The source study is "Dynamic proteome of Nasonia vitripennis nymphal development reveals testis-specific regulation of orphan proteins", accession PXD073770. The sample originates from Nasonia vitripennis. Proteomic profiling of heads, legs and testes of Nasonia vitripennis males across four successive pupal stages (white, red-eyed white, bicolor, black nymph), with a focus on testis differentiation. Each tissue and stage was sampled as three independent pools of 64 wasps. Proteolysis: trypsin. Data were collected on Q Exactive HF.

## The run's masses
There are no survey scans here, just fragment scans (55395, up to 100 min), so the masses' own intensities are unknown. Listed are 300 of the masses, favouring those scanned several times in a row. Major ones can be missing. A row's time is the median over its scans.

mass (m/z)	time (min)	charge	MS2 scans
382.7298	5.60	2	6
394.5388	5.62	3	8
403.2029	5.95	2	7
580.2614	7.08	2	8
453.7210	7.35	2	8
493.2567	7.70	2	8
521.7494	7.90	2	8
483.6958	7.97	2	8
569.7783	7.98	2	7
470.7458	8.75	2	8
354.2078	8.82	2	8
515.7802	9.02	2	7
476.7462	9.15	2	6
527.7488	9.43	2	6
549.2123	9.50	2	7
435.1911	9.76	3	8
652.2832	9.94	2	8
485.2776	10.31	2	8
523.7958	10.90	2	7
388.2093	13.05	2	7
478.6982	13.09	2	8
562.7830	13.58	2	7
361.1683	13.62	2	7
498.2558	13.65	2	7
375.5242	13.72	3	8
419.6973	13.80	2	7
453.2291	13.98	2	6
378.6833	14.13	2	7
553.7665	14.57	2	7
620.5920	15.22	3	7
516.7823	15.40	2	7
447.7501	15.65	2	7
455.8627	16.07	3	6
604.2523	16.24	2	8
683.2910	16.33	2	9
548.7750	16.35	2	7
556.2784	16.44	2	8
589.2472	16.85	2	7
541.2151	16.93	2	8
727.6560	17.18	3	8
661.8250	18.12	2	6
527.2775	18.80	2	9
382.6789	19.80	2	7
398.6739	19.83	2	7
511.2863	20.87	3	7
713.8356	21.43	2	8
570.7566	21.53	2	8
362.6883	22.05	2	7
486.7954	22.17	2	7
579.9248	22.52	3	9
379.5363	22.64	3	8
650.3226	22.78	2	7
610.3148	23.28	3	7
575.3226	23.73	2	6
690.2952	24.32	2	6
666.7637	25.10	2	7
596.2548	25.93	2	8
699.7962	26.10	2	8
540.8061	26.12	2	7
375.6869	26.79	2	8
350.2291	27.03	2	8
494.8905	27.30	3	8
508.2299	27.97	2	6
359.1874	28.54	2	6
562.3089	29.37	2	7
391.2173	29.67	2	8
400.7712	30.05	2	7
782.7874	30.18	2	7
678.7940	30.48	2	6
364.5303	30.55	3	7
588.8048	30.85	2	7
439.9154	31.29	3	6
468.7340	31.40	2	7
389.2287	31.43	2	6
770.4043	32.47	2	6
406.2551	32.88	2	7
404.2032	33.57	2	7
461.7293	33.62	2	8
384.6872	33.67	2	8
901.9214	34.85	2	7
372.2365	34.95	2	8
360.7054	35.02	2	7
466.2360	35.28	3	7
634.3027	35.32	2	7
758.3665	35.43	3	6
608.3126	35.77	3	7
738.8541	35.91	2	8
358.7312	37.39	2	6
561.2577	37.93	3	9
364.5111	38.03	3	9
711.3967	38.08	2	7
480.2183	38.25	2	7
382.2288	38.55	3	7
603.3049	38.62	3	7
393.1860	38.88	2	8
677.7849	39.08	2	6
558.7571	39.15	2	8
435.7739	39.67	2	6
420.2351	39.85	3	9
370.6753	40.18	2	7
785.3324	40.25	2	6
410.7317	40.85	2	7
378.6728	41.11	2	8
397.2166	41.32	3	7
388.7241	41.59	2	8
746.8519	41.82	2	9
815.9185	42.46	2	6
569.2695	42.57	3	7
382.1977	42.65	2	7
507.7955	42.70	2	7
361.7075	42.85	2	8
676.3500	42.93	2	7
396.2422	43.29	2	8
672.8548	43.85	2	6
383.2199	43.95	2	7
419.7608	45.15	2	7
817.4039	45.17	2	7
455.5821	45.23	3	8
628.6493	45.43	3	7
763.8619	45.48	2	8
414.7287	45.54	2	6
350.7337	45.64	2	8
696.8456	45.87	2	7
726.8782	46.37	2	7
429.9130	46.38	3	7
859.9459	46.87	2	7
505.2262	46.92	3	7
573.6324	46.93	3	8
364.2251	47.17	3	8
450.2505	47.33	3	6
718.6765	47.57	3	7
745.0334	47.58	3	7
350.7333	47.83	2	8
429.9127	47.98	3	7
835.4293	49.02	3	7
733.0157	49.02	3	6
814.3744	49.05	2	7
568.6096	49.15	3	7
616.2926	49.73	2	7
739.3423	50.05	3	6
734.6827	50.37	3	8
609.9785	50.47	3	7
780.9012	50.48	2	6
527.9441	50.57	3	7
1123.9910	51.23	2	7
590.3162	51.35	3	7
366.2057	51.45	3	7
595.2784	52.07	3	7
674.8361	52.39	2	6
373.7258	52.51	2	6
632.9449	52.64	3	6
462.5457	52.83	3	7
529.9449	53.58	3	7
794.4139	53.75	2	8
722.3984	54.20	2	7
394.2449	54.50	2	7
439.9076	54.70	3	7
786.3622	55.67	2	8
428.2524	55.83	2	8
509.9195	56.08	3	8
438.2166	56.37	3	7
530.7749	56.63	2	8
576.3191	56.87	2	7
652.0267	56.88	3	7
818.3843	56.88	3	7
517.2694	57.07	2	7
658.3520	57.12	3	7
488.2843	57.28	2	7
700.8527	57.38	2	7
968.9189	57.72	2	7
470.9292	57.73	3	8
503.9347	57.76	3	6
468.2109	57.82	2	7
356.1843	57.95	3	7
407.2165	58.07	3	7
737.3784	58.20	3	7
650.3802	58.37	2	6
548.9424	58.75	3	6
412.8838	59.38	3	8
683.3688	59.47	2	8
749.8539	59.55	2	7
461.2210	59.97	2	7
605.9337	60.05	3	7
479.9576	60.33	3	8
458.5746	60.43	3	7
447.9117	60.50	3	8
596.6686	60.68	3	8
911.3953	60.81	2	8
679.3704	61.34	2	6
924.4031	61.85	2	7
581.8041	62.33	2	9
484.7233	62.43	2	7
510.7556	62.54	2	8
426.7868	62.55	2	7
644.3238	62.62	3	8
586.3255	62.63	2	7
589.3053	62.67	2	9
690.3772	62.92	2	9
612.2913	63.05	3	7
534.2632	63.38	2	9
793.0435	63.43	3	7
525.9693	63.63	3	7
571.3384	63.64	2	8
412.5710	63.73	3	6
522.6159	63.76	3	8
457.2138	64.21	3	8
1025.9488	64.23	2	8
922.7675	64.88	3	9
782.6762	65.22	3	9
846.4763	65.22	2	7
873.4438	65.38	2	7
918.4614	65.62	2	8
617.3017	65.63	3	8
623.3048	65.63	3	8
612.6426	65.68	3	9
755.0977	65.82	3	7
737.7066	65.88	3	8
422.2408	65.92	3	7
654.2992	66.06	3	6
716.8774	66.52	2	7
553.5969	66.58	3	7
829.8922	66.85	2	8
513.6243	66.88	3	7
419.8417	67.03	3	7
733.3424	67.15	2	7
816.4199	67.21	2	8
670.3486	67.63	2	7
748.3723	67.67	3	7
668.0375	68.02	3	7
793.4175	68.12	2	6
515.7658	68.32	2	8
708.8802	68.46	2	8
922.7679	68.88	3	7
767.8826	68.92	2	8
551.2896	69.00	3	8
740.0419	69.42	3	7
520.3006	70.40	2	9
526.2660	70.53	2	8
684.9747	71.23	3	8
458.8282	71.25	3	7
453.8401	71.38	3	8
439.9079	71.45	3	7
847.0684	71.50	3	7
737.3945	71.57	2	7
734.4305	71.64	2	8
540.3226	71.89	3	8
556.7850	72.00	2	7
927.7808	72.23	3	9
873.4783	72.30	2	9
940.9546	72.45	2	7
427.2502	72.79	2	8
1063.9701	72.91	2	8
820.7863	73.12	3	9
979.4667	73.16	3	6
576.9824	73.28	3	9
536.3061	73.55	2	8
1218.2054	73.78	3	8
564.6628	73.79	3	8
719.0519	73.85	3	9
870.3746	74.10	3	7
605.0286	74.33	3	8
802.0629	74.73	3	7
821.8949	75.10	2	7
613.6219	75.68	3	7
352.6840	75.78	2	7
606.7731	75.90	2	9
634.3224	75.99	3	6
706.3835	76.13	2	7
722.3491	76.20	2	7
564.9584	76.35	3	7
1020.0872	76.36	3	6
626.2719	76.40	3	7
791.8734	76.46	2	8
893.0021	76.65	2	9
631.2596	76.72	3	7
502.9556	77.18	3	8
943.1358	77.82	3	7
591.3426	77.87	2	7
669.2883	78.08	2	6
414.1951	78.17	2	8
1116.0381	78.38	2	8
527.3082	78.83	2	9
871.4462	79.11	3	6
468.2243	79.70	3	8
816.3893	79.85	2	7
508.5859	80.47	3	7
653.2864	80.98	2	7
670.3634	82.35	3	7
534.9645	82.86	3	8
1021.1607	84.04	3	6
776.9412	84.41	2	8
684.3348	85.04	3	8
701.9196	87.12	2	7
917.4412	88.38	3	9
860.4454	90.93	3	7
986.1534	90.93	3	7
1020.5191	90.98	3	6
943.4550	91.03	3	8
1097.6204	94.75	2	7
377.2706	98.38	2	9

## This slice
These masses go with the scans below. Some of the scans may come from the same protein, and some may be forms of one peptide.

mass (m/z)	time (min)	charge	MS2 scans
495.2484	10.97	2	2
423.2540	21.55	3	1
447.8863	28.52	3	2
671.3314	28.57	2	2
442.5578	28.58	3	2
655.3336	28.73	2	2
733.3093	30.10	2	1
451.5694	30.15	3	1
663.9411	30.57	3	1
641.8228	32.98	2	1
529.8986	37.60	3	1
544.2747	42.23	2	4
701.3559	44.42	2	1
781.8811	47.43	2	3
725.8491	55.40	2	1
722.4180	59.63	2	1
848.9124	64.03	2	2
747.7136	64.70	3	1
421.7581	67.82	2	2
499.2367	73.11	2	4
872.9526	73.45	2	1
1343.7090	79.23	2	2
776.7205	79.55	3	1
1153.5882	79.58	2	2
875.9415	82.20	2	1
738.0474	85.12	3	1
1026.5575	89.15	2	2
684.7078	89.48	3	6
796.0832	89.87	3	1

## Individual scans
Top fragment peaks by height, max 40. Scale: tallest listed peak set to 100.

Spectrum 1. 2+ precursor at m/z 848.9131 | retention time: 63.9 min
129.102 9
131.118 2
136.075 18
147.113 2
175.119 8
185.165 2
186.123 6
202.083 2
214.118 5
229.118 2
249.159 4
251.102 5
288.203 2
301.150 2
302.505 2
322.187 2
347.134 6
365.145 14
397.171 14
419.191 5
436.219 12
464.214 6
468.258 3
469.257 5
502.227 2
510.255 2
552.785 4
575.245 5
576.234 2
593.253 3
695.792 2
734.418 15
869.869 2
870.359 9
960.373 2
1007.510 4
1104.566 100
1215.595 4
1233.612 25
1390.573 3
Assigned peaks: {"y1 +R": 175.119, "y2 +F": 322.187, "y6": 734.418, "y9 +SAD": 1007.510, "y10 +P": 1104.566, "y10++": 552.785, "y11 +E": 1233.612, "b2 +YS": 251.102, "b3 +N": 365.145, "b4 +V": 464.214, "b5 +E": 593.253, "y11-H2O": 1215.595, "b3-H2O": 347.134, "b5-H2O": 575.245, "b5-NH3": 576.234, "a4": 436.219, "NV-CO internal": 186.123, "SN internal": 202.083, "NV internal": 214.118, "VE internal": 229.118, "SNV internal": 301.150, "Imm-Y": 136.075}
ID: YSNVEPSADGEIIFR (confidence 0.99)
Protein: Laminin subunit beta-2 (100123956, A0A7M7H7N2)

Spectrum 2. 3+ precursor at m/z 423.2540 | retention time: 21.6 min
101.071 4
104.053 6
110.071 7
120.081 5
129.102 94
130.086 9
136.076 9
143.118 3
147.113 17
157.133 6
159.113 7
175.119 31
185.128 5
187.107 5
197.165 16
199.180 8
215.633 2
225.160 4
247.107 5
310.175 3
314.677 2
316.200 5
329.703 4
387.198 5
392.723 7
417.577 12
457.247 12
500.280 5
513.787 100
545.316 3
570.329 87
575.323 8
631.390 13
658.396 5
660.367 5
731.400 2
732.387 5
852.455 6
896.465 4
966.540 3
Assigned peaks: {"y1 +R": 175.119, "y3 +PD": 387.198, "y6++ +QIR": 392.723, "y7++ +E": 457.247, "y8++ +I": 513.787, "y9++ +I": 570.329, "y7-NH3": 896.465, "b2-NH3": 225.160, "parent-NH3+++": 417.577, "Imm-Q": 101.071}
ID: KIIEQIRPDR (confidence 0.99)
Protein: RNA helicase (100119520, A0A7M7QJ42)

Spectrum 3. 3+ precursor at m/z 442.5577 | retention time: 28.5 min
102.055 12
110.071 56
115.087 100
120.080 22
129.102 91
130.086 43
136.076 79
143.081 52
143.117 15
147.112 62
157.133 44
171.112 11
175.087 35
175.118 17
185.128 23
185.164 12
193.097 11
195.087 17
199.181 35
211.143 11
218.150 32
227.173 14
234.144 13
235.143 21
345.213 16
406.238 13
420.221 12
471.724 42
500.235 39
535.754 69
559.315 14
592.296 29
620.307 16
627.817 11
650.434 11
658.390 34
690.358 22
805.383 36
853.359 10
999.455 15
Assigned peaks: {"y1 +K": 147.112, "y2 +A": 218.150, "y3 +W(ox)": 420.221, "y6 +GNV": 690.358, "y7 +D": 805.383, "y8++ +H": 471.724, "y9 +G": 999.455, "y9++": 500.235, "y10++ +A": 535.754, "y11++ +I": 592.296, "y12++ +A": 627.817, "b2 +AA": 143.081, "y1-H2O": 129.102, "y1-NH3": 130.086, "a2": 115.087, "AI-CO internal": 157.133, "AI internal": 185.128, "GH internal": 195.087, "Imm-H": 110.071}
ID: AAIAGHDGNVW(ox)AK (confidence 0.75)
Protein: Profilin (100114163, A0A7M7G7T1), if the peptide is right

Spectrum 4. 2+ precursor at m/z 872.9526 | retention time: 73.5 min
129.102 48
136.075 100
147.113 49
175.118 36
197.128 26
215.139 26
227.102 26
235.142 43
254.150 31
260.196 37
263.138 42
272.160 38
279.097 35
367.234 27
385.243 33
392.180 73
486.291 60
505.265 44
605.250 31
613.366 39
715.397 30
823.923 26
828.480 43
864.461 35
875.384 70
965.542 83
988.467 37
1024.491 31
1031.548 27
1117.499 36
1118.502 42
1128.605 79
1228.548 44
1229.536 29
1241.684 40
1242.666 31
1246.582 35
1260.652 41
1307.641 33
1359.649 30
Assigned peaks: {"y1 +K": 147.113, "y6": 605.250, "y9 +GNV": 875.384, "y10 +I": 988.467, "y11 +E": 1117.499, "b3 +LGT": 272.160, "b4 +L": 385.243, "y1-H2O": 129.102, "y12-NH3": 1228.548, "b3-H2O": 254.150, "b4-H2O": 367.234, "y11 13C": 1118.502}
ID: LGTLLQEIGNVNDDGGK isolated at M+2 (confidence 0.90)
Protein: RNA helicase (100119520, A0A7M7QJ42)

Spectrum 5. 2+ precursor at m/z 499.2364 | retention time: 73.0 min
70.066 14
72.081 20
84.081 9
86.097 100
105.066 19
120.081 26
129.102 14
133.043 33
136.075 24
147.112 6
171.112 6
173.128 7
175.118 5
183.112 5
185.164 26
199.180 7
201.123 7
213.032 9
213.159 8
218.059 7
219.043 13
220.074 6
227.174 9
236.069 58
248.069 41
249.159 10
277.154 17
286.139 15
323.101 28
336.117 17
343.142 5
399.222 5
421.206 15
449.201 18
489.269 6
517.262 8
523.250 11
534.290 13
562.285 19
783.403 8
Assigned peaks: {"y2 +C(cam)G": 236.069, "y3 +S": 323.101, "b2 +LG": 171.112, "b3 +D": 286.139, "b4 +Y": 449.201, "b5 +L": 562.285, "y2-H2O": 218.059, "a4": 421.206, "a5": 534.290, "GDY internal": 336.117, "Imm-L/I": 86.097, "Imm-C(cam)": 133.043, "Imm-Y": 136.075}
ID: LGDYLLSC(cam)G (confidence 0.99)
Protein: Profilin (100114163, A0A7M7G7T1)

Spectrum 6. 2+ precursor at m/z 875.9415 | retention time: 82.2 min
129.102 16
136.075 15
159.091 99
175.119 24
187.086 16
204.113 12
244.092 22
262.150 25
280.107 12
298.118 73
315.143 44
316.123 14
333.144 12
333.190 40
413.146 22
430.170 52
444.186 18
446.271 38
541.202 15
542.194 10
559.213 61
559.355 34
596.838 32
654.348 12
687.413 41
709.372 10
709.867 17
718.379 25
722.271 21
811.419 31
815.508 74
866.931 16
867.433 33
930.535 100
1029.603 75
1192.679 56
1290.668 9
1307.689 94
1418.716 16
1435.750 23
Assigned peaks: {"y1 +R": 175.119, "y2 +S": 262.150, "y3 +A": 333.190, "y4 +L": 446.271, "y5 +L": 559.355, "y6 +Q": 687.413, "y7 +K": 815.508, "y8 +D": 930.535, "y9 +V": 1029.603, "y10++ +Y": 596.838, "y11 +D": 1307.689, "y11++": 654.348, "y12 +Q": 1435.750, "y12++": 718.379, "y13++ +W": 811.419, "b3 +(ac)-SWQ": 444.186, "b4 +D": 559.213, "b5 +Y": 722.271, "y11-NH3": 1290.668, "y12-H2O++": 709.372, "y12-NH3++": 709.867, "b2-H2O": 298.118, "b4-H2O": 541.202, "parent-H2O++": 866.931, "parent-NH3++": 867.433, "QD internal": 244.092, "WQ internal": 315.143, "WQD internal": 430.170, "Imm-Y": 136.075, "Imm-W": 159.091}
ID: (ac)-SWQDYVDKQLLASR (confidence 0.99)
Protein: Profilin (100114163, A0A7M7G7T1)

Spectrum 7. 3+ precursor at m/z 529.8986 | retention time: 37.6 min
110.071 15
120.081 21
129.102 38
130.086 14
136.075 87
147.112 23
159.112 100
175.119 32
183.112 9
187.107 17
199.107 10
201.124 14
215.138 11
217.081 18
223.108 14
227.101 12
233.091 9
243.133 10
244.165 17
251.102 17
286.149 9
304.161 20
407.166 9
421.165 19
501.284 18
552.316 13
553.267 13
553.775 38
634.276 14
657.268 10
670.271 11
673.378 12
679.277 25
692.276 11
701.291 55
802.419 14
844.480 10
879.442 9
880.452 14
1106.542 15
Assigned peaks: {"y1 +R": 175.119, "y2 +E": 304.161, "y5 +SNE": 634.276, "y12++": 701.291, "b2 +SV": 187.107, "y2-H2O": 286.149, "a2": 159.112}
ID: SVTETGVELSNEER plus a calcium ion in place of two protons (+37.947 Da), site not determined (confidence 0.40)
Protein: 14-3-3 protein zeta (A0A7M7QM96), if the peptide is right

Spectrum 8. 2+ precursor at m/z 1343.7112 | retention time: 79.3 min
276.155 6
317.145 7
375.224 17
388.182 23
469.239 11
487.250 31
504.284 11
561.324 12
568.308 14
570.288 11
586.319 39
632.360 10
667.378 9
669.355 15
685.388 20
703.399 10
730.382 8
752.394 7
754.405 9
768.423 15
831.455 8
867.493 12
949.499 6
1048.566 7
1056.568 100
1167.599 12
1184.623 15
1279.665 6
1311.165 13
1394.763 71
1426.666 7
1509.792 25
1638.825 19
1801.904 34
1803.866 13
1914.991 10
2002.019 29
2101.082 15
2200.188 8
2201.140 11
Assigned peaks: {"y2 +EK": 276.155, "y3 +V": 375.224, "y5 +SV": 561.324, "y6 +A": 632.360, "y7 +A": 703.399, "y8 +Q": 831.455, "y10 +PQ": 1056.568, "y11 +Q": 1184.623, "y13 +PI": 1394.763, "y14 +D": 1509.792, "y15 +E": 1638.825, "y16 +Y": 1801.904, "y17 +L": 1914.991, "y18 +S": 2002.019, "y19 +V": 2101.082, "b3 +TSQ": 317.145, "b4 +A": 388.182, "b5 +V": 487.250, "b6 +V": 586.319, "b7 +V": 685.388, "b10 +SLY": 1048.566, "y11-NH3": 1167.599, "b5-H2O": 469.239, "b6-H2O": 568.308, "b7-H2O": 667.378, "b8-H2O": 754.405, "b9-H2O": 867.493}
ID: TSQAVVVSLYEDPIQPQQAASVVEK (confidence 0.90)
Protein: Profilin (100114163, A0A7M7G7T1)

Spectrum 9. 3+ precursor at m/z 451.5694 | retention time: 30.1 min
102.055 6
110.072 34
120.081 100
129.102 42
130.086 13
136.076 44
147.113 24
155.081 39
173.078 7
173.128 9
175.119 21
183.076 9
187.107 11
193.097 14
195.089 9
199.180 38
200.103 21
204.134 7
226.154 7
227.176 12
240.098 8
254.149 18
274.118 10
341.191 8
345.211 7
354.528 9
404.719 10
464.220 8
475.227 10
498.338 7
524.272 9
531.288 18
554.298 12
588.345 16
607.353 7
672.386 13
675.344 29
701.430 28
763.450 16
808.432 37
Assigned peaks: {"y1 +K": 147.113, "y3 +PT": 345.211, "y7": 808.432, "y7++": 404.719, "y10++ +PGV": 531.288, "y10+++": 354.528, "y1-H2O": 129.102, "y1-NH3": 130.086, "b3-H2O": 274.118, "PGV internal": 254.149, "Imm-H": 110.072, "Imm-F": 120.081}
ID: GSFPGVPTHQPTK (confidence 0.90)
Protein: Laminin subunit beta-2 (100123956, A0A7M7H7N2)

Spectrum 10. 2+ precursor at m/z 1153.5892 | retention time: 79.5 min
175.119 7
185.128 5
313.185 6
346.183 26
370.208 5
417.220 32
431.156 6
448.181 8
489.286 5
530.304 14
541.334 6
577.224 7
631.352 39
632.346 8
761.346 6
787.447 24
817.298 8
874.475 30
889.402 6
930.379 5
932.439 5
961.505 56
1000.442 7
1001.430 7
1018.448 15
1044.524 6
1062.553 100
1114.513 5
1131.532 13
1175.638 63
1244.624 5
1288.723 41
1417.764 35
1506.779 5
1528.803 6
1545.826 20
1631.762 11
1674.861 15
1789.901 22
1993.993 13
Assigned peaks: {"y1 +R": 175.119, "y3 +GN": 346.183, "y4 +A": 417.220, "y5 +L": 530.304, "y6 +T": 631.352, "y8 +GV": 787.447, "y9 +S": 874.475, "y10 +S": 961.505, "y11 +T": 1062.553, "y12 +L": 1175.638, "y13 +L": 1288.723, "y14 +E": 1417.764, "y15 +Q": 1545.826, "y16 +E": 1674.861, "y17 +D": 1789.901, "y19 +GF": 1993.993, "b2 +LA": 185.128, "b3 +Q": 313.185, "b4 +G": 370.208, "b7 +FDE": 761.346, "b8 +Q": 889.402, "b9 +E": 1018.448, "b10 +L": 1131.532, "b11 +L": 1244.624, "y15-NH3": 1528.803, "b9-H2O": 1000.442, "b9-NH3": 1001.430, "b10-NH3": 1114.513, "QGFD internal": 448.181}
ID: LAQGFDEQELLTSSGVTLAGNR (confidence 0.99)
Protein: Profilin (100114163, A0A7M7G7T1)

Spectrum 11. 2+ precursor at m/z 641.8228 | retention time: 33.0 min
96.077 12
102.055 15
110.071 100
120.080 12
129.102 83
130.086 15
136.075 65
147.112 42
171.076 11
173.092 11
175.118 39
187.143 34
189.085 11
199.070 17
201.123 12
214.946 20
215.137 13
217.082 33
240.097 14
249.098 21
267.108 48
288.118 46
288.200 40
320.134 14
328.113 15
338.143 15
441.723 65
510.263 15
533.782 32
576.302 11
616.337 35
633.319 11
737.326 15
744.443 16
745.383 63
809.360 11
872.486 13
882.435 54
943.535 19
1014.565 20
Assigned peaks: {"y1 +R": 175.118, "y2 +L": 288.200, "y6": 616.337, "y7 +E": 745.383, "y8 +H": 882.435, "y8++": 441.723, "y10++ +AL": 533.782, "b2 +TD": 217.082, "b3 +A": 288.118, "b2-H2O": 199.070, "a2": 189.085, "parent-NH3++": 633.319, "HE-H2O internal": 249.098, "HE internal": 267.108, "Imm-E": 102.055, "Imm-H": 110.071}
ID: TDALHEGAAELR (confidence 0.99)
Protein: Laminin subunit beta-2 (100123956, A0A7M7H7N2)

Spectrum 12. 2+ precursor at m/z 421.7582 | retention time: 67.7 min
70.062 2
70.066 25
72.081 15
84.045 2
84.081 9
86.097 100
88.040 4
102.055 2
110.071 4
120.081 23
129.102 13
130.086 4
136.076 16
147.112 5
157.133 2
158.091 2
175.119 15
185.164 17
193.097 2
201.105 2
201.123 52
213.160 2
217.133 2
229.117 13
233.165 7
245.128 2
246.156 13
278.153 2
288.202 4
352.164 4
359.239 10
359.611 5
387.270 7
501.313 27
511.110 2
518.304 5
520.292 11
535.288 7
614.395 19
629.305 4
Assigned peaks: {"y1 +R": 175.119, "y2 +L": 288.202, "y3 +V": 387.270, "y4 +N": 501.313, "y5 +I": 614.395, "b2 +DL": 229.117, "y1-NH3": 158.091, "a1": 88.040, "a2": 201.123, "VL-CO internal": 185.164, "VL internal": 213.160, "Imm-V": 72.081, "Imm-L/I": 86.097}
ID: DLINVLR (confidence 0.99)
Protein: RNA helicase (100119520, A0A7M7QJ42)

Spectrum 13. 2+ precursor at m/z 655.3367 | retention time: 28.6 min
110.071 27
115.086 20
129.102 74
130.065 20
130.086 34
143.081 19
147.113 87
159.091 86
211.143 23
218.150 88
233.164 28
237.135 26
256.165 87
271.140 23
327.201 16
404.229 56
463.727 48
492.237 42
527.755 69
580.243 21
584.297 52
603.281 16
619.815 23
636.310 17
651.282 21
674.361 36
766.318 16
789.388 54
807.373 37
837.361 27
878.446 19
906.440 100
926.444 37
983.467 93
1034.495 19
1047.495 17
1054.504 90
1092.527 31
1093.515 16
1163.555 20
Assigned peaks: {"y1 +K": 147.113, "y2 +A": 218.150, "y3 +W": 404.229, "y6 +GNV": 674.361, "y7 +D": 789.388, "y8 +H": 926.444, "y8++": 463.727, "y9 +G": 983.467, "y9++": 492.237, "y10 +A": 1054.504, "y10++": 527.755, "y11++ +I": 584.297, "y12++ +A": 619.815, "b2 +AA": 143.081, "b3 +I": 256.165, "b4 +A": 327.201, "b7 +GHD": 636.310, "b9 +GN": 807.373, "b10 +V": 906.440, "b11 +W": 1092.527, "b12 +A": 1163.555, "y1-H2O": 129.102, "y1-NH3": 130.086, "a2": 115.086, "a10": 878.446, "GNV internal": 271.140, "Imm-H": 110.071, "Imm-W": 159.091}
ID: AAIAGHDGNVWAK (confidence 0.99)
Protein: Profilin (100114163, A0A7M7G7T1)

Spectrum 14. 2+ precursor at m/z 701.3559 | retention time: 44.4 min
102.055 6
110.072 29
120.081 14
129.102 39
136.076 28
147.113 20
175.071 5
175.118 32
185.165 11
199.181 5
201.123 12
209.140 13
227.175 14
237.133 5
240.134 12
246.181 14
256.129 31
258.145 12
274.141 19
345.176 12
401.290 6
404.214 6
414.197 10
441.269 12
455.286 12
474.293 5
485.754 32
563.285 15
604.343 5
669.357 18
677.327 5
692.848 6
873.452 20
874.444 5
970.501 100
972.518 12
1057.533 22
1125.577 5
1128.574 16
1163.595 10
Assigned peaks: {"y1 +K": 147.113, "y4 +EAG": 404.214, "y6 +C(cam)L": 677.327, "y8 +PV": 873.452, "y9 +P": 970.501, "y9++": 485.754, "y10 +S": 1057.533, "y11 +A": 1128.574, "b2 +SS": 175.071, "b3 +V": 274.141, "b4 +A": 345.176, "y1-H2O": 129.102, "y3-NH3": 258.145, "b3-H2O": 256.129, "b5-H2O": 414.197, "parent-NH3++": 692.848, "Imm-E": 102.055}
ID: SSVASPPVC(cam)LEAGK (confidence 0.99)
Protein: Laminin subunit beta-2 (100123956, A0A7M7H7N2)

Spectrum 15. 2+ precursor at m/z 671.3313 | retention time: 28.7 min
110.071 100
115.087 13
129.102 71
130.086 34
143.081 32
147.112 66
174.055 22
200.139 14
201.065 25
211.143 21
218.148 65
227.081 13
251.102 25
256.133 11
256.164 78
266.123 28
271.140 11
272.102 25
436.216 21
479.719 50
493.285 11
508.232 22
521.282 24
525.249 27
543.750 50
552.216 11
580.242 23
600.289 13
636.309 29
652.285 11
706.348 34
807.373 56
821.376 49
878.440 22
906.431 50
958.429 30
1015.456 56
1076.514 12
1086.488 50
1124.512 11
Against scan 13, the neutral mass is about 31.99 Da heavier. Shared peaks include that scan's b2, b3, b7, b9, b10, y1 and y2. Moved by the same mass: that scan's b11 to 1124.512, y3 to 436.216, y6 to 706.348, y7 to 821.376, y8 to 958.429.
Assigned peaks: {"y1 +K": 147.112, "y2 +A": 218.148, "y3 +W(diox)": 436.216, "y6 +GNV": 706.348, "y7 +D": 821.376, "y8 +H": 958.429, "y8++": 479.719, "y9 +G": 1015.456, "y9++": 508.232, "y10 +A": 1086.488, "y10++": 543.750, "y11++ +I": 600.289, "b2 +AA": 143.081, "b3 +I": 256.164, "b6 +AGH": 521.282, "b7 +D": 636.309, "b9 +GN": 807.373, "b10 +V": 906.431, "b11 +W(diox)": 1124.512, "y1-H2O": 129.102, "y1-NH3": 130.086, "y2-H2O": 200.139, "a2": 115.087, "a6": 493.285, "a10": 878.440, "AGH internal": 266.123, "GNV internal": 271.140, "Imm-H": 110.071}
ID: AAIAGHDGNVW(diox)AK (confidence 0.90)
Protein: Profilin (100114163, A0A7M7G7T1)

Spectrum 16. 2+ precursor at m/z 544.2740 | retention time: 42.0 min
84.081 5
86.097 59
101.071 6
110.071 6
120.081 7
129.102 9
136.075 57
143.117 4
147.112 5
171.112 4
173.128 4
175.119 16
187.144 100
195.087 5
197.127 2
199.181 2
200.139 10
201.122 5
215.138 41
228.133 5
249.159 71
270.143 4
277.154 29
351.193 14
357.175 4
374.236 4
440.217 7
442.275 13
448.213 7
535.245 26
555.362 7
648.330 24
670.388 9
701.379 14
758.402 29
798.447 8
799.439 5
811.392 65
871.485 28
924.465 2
Assigned peaks: {"y1 +R": 175.119, "y4 +GTD": 448.213, "y5 +S": 535.245, "y6 +L": 648.330, "y7 +Y": 811.392, "b2 +YI": 277.154, "b3 +Y": 440.217, "a2": 249.159, "LS-CO internal": 173.128, "LS internal": 201.122, "Imm-L/I": 86.097, "Imm-Y": 136.075}
ID: YIYLSGTDR (confidence 0.99)
Protein: Profilin (100114163, A0A7M7G7T1)

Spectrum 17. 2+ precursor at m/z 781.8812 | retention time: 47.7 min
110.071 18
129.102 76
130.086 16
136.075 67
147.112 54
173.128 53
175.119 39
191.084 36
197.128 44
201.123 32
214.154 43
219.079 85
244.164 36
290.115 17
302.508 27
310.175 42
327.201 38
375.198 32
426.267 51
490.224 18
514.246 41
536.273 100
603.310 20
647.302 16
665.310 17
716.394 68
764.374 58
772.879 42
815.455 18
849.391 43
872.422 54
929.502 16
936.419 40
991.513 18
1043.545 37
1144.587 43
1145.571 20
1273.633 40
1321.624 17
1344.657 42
Assigned peaks: {"y1 +R": 175.119, "y3 +AE": 375.198, "y4 +D": 490.224, "y5 +L": 603.310, "y6 +L": 716.394, "y7 +V": 815.455, "y8 +N": 929.502, "y9 +N": 1043.545, "y10 +T": 1144.587, "y11 +E": 1273.633, "y12 +A": 1344.657, "b2 +M(ox)A": 219.079, "b3 +A": 290.115, "a2": 191.084, "parent-H2O++": 772.879, "NVL internal": 327.201}
ID: M(ox)AAETNNVLLDAER (confidence 0.99)
Protein: Laminin subunit beta-2 (100123956, A0A7M7H7N2)

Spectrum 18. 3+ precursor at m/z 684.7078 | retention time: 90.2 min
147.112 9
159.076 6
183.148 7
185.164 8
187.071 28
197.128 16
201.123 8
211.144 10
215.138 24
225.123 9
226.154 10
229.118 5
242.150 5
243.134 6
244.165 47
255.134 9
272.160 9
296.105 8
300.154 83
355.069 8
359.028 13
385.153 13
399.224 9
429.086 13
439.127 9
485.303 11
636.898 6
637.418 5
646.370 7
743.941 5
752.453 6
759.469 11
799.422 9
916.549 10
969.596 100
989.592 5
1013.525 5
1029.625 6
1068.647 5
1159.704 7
Assigned peaks: {"y1 +K": 147.112, "y2 +P": 244.165, "y8": 989.592, "y10 +GL": 1159.704, "y11++ +L": 636.898, "y13++ +DV": 743.941, "b2 +EI": 243.134, "y2-H2O": 226.154, "b2-H2O": 225.123, "b3-H2O": 385.153, "a2": 215.138, "GLLD internal": 399.224, "C(cam)YD internal": 439.127}
ID: EIC(cam)YDVLGLLDKYLIPK (confidence 0.90)
Protein: 14-3-3 protein zeta (A0A7M7QM96)

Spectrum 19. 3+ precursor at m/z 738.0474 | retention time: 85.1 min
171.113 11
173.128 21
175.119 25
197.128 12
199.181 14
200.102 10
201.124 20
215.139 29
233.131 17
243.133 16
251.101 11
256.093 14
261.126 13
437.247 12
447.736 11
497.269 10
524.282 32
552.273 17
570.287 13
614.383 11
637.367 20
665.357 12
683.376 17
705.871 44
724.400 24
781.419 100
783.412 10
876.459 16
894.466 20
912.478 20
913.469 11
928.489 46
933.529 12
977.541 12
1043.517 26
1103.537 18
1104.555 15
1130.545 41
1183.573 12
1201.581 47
Assigned peaks: {"y1 +R": 175.119, "y3 +YV": 437.247, "y4 +S": 524.282, "y5 +L": 637.367, "y6 +S": 724.400, "y7 +G": 781.419, "y8 +F": 928.489, "y9 +D": 1043.517, "y10 +S": 1130.545, "y11 +A": 1201.581, "b2 +EL": 243.133, "b5 +AQQ": 570.287, "b6 +I": 683.376, "b8 +QT": 912.478, "y11-H2O": 1183.573, "b5-H2O": 552.273, "b6-H2O": 665.357, "b8-H2O": 894.466, "a2": 215.139, "VA internal": 171.113, "TV-CO internal": 173.128, "AQ internal": 200.102, "TV internal": 201.124, "SY internal": 251.101}
ID: ELAQQIQTVASDFGSLSYVR (confidence 0.99)
Protein: RNA helicase (100119520, A0A7M7QJ42)

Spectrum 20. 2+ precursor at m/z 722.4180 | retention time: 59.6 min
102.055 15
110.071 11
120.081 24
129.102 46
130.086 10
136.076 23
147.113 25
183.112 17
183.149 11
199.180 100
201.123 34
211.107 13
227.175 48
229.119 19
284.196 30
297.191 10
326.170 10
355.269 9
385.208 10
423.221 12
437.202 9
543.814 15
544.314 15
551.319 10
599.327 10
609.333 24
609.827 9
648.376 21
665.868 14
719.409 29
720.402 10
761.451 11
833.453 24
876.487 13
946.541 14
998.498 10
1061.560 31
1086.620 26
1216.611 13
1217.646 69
Assigned peaks: {"y1 +K": 147.113, "y3 +FE": 423.221, "y4 +K": 551.319, "y6 +PA": 719.409, "y7 +N": 833.453, "y8 +I": 946.541, "y9 +D": 1061.560, "y11 +GV": 1217.646, "y11++": 609.333, "y12++ +I": 665.868, "b2 +II": 227.175, "b3 +G": 284.196, "y1-H2O": 129.102, "y1-NH3": 130.086, "b9-NH3": 876.487, "a2": 199.180, "DI-CO internal": 201.123, "DI internal": 229.119, "PAK internal": 297.191, "IGVD internal": 385.208, "Imm-E": 102.055, "Imm-F": 120.081}
ID: IIGVDINPAKFEK (confidence 0.90)
Protein: S-(hydroxymethyl)glutathione dehydrogenase (100118368, A0A7M7H841)

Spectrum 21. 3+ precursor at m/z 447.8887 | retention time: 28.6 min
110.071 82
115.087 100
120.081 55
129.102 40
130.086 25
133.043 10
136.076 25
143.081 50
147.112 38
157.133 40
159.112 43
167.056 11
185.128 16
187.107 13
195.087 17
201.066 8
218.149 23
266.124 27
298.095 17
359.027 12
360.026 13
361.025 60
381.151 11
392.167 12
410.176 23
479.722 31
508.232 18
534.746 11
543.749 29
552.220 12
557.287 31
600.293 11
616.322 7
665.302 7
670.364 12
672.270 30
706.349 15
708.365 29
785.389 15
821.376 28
Same neutral mass as scan 15, in a different charge state and at about the same time. Recurring here: that scan's y1, y2, y6, y7, y8++, y9++, y10++ and y11++.
Assigned peaks: {"y1 +K": 147.112, "y2 +A": 218.149, "y6": 706.349, "y7 +D": 821.376, "y8++ +H": 479.722, "y9++ +G": 508.232, "y10++ +A": 543.749, "y11++ +I": 600.293, "b2 +AA": 143.081, "y1-H2O": 129.102, "y1-NH3": 130.086, "y10-H2O++": 534.746, "a2": 115.087, "AI-CO internal": 157.133, "AI internal": 185.128, "GH internal": 195.087, "AGH internal": 266.124, "AGHD internal": 381.151, "Imm-H": 110.071}
ID: AAIAGHDGNVW(diox)AK (confidence 0.85)
Protein: Profilin (100114163, A0A7M7G7T1)

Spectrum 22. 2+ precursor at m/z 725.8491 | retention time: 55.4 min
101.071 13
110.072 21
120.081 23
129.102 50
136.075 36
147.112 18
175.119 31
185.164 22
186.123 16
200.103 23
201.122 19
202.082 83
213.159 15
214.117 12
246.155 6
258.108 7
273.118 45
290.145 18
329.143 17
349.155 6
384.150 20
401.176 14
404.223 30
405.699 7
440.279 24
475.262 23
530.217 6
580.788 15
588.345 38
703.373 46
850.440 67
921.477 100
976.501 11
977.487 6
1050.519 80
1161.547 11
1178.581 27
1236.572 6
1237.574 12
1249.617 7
Assigned peaks: {"y1 +R": 175.119, "y2 +A": 246.155, "y4 +SA": 404.223, "y5 +A": 475.262, "y6 +L": 588.345, "y7 +D": 703.373, "y8 +F": 850.440, "y9 +A": 921.477, "y10 +E": 1050.519, "y11 +Q": 1178.581, "y12 +A": 1249.617, "b2 +SN": 202.082, "b3 +A": 273.118, "b4 +Q": 401.176, "b5 +E": 530.217, "y11-NH3": 1161.547, "y11-H2O++": 580.788, "b4-NH3": 384.150, "AQ internal": 200.103, "QE internal": 258.108, "AQE internal": 329.143, "Imm-Q": 101.071, "Imm-F": 120.081}
ID: SNAQEAFDLASAAR (confidence 0.99)
Protein: Laminin subunit beta-2 (100123956, A0A7M7H7N2)

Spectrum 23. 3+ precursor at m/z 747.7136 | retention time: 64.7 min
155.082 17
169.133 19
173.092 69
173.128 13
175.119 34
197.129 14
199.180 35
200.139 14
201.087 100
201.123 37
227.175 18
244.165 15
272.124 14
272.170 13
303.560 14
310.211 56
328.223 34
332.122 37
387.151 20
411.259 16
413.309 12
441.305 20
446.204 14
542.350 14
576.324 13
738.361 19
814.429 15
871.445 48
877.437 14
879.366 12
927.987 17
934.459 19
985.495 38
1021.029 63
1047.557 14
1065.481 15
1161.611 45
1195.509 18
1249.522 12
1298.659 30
Assigned peaks: {"y5": 576.324, "y10": 1161.611, "y11 +H": 1298.659, "y15++": 871.445, "y16++ +I": 927.987, "y17++ +D": 985.495, "y18++ +A": 1021.029, "b2 +AE": 201.087, "b3 +A": 272.124, "b4 +D": 387.151, "a2": 173.092, "LS-CO internal": 173.128, "LS internal": 201.123}
ID: AEADIDLSKHDLDEISQITK (confidence 0.90)
Protein: Laminin subunit beta-2 (100123956, A0A7M7H7N2)

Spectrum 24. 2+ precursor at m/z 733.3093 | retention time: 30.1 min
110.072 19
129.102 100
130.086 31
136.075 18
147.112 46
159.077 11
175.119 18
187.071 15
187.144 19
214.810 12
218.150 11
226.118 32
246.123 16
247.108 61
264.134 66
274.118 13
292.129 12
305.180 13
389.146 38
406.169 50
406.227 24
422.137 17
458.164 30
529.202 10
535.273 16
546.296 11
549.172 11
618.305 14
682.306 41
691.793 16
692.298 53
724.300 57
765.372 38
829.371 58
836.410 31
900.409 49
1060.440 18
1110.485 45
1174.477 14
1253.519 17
Assigned peaks: {"y1 +K": 147.112, "y2 +A": 218.150, "y3 +S": 305.180, "y4 +T": 406.227, "y5 +E": 535.273, "y6 +M(ox)": 682.306, "y7 +F": 829.371, "y8 +A": 900.409, "y9 +C(cam)": 1060.440, "y10 +N": 1174.477, "b2 +QY": 292.129, "b3 +N": 406.169, "y1-H2O": 129.102, "y1-NH3": 130.086, "y6-CH4SO": 618.305, "y7-CH4SO": 765.372, "y8-CH4SO": 836.410, "y10-CH4SO": 1110.485, "b2-H2O": 274.118, "b3-NH3": 389.146, "b4-NH3": 549.172, "a2": 264.134, "parent-H2O++": 724.300, "SA internal": 159.077, "Imm-Y": 136.075}
ID: QYNC(cam)AFM(ox)ETSAK (confidence 0.99)
Protein: small monomeric GTPase (100117170, A0A7M7J3L5)

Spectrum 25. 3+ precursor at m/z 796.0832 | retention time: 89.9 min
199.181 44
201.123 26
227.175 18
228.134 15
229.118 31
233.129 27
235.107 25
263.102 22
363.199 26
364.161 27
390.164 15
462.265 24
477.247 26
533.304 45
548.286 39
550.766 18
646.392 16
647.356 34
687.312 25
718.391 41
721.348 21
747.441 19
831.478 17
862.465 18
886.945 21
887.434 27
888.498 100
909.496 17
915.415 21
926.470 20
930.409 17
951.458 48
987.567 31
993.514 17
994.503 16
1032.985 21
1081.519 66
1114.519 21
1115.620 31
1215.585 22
Assigned peaks: {"y3 +GC(cam)K": 364.161, "y4 +L": 477.247, "y5 +A": 548.286, "y6 +V": 647.356, "y7 +A": 718.391, "y8 +L": 831.478, "y9 +G": 888.498, "y10 +V": 987.567, "y12 +GA": 1115.620, "b2 +VE": 229.118, "b9": 915.415, "y20-H2O++": 993.514, "a2": 201.123, "a9": 887.434, "GLG internal": 228.134}
ID: VEPGSTC(cam)AIWGLGAVGLAVALGC(cam)K (confidence 0.90)
Protein: S-(hydroxymethyl)glutathione dehydrogenase (100118368, A0A7M7H841)

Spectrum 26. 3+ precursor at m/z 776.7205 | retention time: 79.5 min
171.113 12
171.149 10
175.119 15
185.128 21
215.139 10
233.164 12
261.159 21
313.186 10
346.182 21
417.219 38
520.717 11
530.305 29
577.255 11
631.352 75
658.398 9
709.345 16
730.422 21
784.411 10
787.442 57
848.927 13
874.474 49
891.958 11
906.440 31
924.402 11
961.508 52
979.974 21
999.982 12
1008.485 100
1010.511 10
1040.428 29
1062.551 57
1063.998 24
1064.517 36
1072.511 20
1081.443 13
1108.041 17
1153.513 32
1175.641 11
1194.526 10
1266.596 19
Compared with scan 10, this peptide measures about 21.98 Da heavier. Recurring here: scan 10's y4, y5, y6, y8, y9, y10, y11 and y12. Moved by the same mass: that scan's b9 to 1040.428, b10 to 1153.513, b11 to 1266.596.
Assigned peaks: {"y1 +R": 175.119, "y3 +GN": 346.182, "y4 +A": 417.219, "y5 +L": 530.305, "y6 +T": 631.352, "y7 +V": 730.422, "y8 +G": 787.442, "y9 +S": 874.474, "y10 +S": 961.508, "y11 +T": 1062.551, "y12 +L": 1175.641, "y15++ +QE(na)L": 784.411, "y16++ +E": 848.927, "y17++ +D": 906.440, "y18++ +F": 979.974, "y19++ +G": 1008.485, "y20++ +Q": 1072.511, "y21++ +A": 1108.041, "b2 +LA": 185.128, "b3 +Q": 313.186, "b9": 1040.428, "b10 +L": 1153.513, "b11 +L": 1266.596, "y20-NH3++": 1063.998, "LT internal": 215.139}
ID: LAQGFDEQELLTSSGVTLAGNR plus a sodium ion in place of a proton (+21.982 Da), site not determined (confidence 0.90)
Protein: Profilin (100114163, A0A7M7G7T1)

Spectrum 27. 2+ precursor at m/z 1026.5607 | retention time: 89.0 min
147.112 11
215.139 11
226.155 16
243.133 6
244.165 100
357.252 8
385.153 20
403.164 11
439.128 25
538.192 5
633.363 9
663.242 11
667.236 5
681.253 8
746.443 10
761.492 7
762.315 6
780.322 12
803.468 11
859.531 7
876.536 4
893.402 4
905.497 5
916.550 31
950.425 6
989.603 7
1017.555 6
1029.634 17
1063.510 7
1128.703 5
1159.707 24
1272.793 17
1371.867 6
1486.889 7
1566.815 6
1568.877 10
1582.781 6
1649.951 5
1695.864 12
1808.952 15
The same neutral mass as scan 18, in a different charge state. Shared peaks include scan 18's b2, y1, y2, y8 and y10.
Assigned peaks: {"y1 +K": 147.112, "y2 +P": 244.165, "y3 +I": 357.252, "y6 +KYL": 761.492, "y8 +LD": 989.603, "y10 +GL": 1159.707, "y11 +L": 1272.793, "y12 +V": 1371.867, "y13 +D": 1486.889, "y14 +Y": 1649.951, "y15++ +C(cam)": 905.497, "b2 +EI": 243.133, "b3 +C(cam)": 403.164, "b5 +YD": 681.253, "b6 +V": 780.322, "b7 +L": 893.402, "b8 +G": 950.425, "b9 +L": 1063.510, "b13": 1582.781, "b14 +L": 1695.864, "b15 +I": 1808.952, "y2-H2O": 226.155, "b3-H2O": 385.153, "b5-H2O": 663.242, "b6-H2O": 762.315, "a2": 215.139, "parent-H2O++": 1017.555, "C(cam)YD internal": 439.128, "C(cam)YDV internal": 538.192}
ID: EIC(cam)YDVLGLLDKYLIPK (confidence 0.99)
Protein: 14-3-3 protein zeta (A0A7M7QM96)

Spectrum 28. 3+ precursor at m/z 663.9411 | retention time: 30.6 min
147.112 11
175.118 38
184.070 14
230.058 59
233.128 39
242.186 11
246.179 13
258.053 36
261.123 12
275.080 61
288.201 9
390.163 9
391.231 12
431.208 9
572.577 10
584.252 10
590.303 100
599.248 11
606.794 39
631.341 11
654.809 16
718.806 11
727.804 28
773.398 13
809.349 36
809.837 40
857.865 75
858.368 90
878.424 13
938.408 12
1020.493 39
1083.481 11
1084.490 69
Assigned peaks: {"y1 +R": 175.118, "y6": 590.303, "y8 +C(cam)K": 878.424, "y10++ +C(cam)E": 584.252, "y13++ +EGT": 727.804, "y15++ +PY": 857.865, "b2 +C(cam)N": 275.080, "y8-NH3++": 431.208, "y13-H2O++": 718.806, "b2-NH3": 258.053, "PY-CO internal": 233.128, "PY internal": 261.123, "PYE internal": 390.163, "y15++ 13C": 858.368}
ID: C(cam)NPYEGTC(cam)EC(cam)KPGFGGR isolated at M+1 (confidence 0.90)
Protein: Laminin subunit beta-2 (100123956, A0A7M7H7N2)

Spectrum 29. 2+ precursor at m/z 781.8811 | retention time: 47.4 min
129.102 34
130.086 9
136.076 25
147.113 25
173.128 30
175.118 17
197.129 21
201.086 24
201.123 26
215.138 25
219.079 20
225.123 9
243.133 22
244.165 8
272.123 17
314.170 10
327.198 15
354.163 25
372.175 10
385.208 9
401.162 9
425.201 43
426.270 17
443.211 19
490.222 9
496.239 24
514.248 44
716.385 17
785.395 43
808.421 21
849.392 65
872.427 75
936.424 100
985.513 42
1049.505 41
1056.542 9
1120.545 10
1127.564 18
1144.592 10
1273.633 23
Same precursor as scan 17 and at about the same time. Shared peaks include scan 17's b2, y1, y4, y6, y10 and y11.
Assigned peaks: {"y1 +R": 175.118, "y4 +DAE": 490.222, "y6 +LL": 716.385, "y10": 1144.592, "y11 +E": 1273.633, "b2 +M(ox)A": 219.079, "y10-NH3": 1127.564}
ID: M(ox)AAETNNVLLDAER (confidence 0.90)
Protein: Laminin subunit beta-2 (100123956, A0A7M7H7N2)

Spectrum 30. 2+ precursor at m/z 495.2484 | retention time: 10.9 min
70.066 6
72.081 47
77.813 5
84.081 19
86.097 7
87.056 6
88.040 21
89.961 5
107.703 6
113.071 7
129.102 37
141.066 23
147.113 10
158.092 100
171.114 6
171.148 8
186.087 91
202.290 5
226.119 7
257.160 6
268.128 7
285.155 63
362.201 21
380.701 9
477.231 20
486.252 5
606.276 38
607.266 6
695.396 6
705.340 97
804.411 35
Assigned peaks: {"y1 +K": 147.113, "y3 +SQ": 362.201, "y4 +D": 477.231, "y5 +E": 606.276, "y6 +V": 705.340, "y7 +V": 804.411, "b2 +NA": 186.087, "b3 +V": 285.155, "y1-H2O": 129.102, "b3-NH3": 268.128, "a1": 87.056, "a2": 158.092, "a3": 257.160, "AV internal": 171.114, "Imm-V": 72.081, "Imm-K-NH3": 84.081, "Imm-D": 88.040}
ID: NAVVEDSQK (confidence 0.99)
Protein: 14-3-3 protein zeta (A0A7M7QM96)

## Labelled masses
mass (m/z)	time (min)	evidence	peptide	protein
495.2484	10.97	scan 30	NAVVEDSQK	14-3-3 protein zeta (A0A7M7QM96)
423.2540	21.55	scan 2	KIIEQIRPDR	RNA helicase (A0A7M7QJ42)
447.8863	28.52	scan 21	AAIAGHDGNVW(diox)AK	Profilin (A0A7M7G7T1)
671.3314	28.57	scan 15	AAIAGHDGNVW(diox)AK	Profilin (A0A7M7G7T1)
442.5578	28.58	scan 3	AAIAGHDGNVW(ox)AK (uncertain)	Profilin (A0A7M7G7T1), if the peptide is right
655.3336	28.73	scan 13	AAIAGHDGNVWAK	Profilin (A0A7M7G7T1)
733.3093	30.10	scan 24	QYNC(cam)AFM(ox)ETSAK	small monomeric GTPase (A0A7M7J3L5)
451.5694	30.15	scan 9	GSFPGVPTHQPTK	Laminin subunit beta-2 (A0A7M7H7N2)
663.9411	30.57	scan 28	C(cam)NPYEGTC(cam)EC(cam)KPGFGGR isolated at M+1	Laminin subunit beta-2 (A0A7M7H7N2)
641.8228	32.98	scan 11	TDALHEGAAELR	Laminin subunit beta-2 (A0A7M7H7N2)
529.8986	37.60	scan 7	SVTETGVELSNEER + a calcium ion in place of two protons (+37.947 Da) (site open) (only a guess)	14-3-3 protein zeta (A0A7M7QM96), if the peptide is right
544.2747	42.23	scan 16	YIYLSGTDR	Profilin (A0A7M7G7T1)
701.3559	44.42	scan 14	SSVASPPVC(cam)LEAGK	Laminin subunit beta-2 (A0A7M7H7N2)
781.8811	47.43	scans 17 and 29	M(ox)AAETNNVLLDAER	Laminin subunit beta-2 (A0A7M7H7N2)
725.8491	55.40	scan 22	SNAQEAFDLASAAR	Laminin subunit beta-2 (A0A7M7H7N2)
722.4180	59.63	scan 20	IIGVDINPAKFEK	S-(hydroxymethyl)glutathione dehydrogenase (A0A7M7H841)
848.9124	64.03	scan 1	YSNVEPSADGEIIFR	Laminin subunit beta-2 (A0A7M7H7N2)
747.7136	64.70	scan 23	AEADIDLSKHDLDEISQITK	Laminin subunit beta-2 (A0A7M7H7N2)
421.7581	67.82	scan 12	DLINVLR	RNA helicase (A0A7M7QJ42)
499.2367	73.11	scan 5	LGDYLLSC(cam)G	Profilin (A0A7M7G7T1)
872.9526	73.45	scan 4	LGTLLQEIGNVNDDGGK isolated at M+2	RNA helicase (A0A7M7QJ42)
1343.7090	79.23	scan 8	TSQAVVVSLYEDPIQPQQAASVVEK	Profilin (A0A7M7G7T1)
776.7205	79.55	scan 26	LAQGFDEQELLTSSGVTLAGNR plus a sodium ion in place of a proton (+21.982 Da), site not determined	Profilin (A0A7M7G7T1)
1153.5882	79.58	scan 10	LAQGFDEQELLTSSGVTLAGNR	Profilin (A0A7M7G7T1)
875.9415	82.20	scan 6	(ac)-SWQDYVDKQLLASR	Profilin (A0A7M7G7T1)
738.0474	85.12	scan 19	ELAQQIQTVASDFGSLSYVR	RNA helicase (A0A7M7QJ42)
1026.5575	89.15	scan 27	EIC(cam)YDVLGLLDKYLIPK	14-3-3 protein zeta (A0A7M7QM96)
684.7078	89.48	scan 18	EIC(cam)YDVLGLLDKYLIPK	14-3-3 protein zeta (A0A7M7QM96)
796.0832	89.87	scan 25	VEPGSTC(cam)AIWGLGAVGLAVALGC(cam)K	S-(hydroxymethyl)glutathione dehydrogenase (A0A7M7H841)

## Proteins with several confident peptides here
- Scans 1, 9, 11, 14, 17, 22, 23, 28 and 29: 8 peptides of Laminin subunit beta-2 (100123956, A0A7M7H7N2). These scans cover residues 204-216, 226-240, 694-707, 1123-1139, 1320-1331, 1362-1375, 1496-1509 and 1635-1654 of its 1804 residues.
- Scans 2, 4, 12 and 19: 4 peptides of RNA helicase (100119520, A0A7M7QJ42). These scans cover residues 234-253, 320-329, 385-401 and 513-519 of its 576 residues.
- Scans 5, 6, 8, 10, 13, 15, 16, 21 and 26: 6 peptides of Profilin (100114163, A0A7M7G7T1). These scans cover residues 2-15, 20-32, 46-76 and 92-125 of its 126 residues. Scan 3 may belong here too.
- Scans 18, 27 and 30: 2 peptides of 14-3-3 protein zeta (A0A7M7QM96). These scans cover residues 94-110 and 141-149 of its 247 residues. Scan 7 may belong here too.
- Scans 20 and 25: 2 peptides of S-(hydroxymethyl)glutathione dehydrogenase (100118368, A0A7M7H841). These scans cover residues 192-215 and 222-234 of its 377 residues.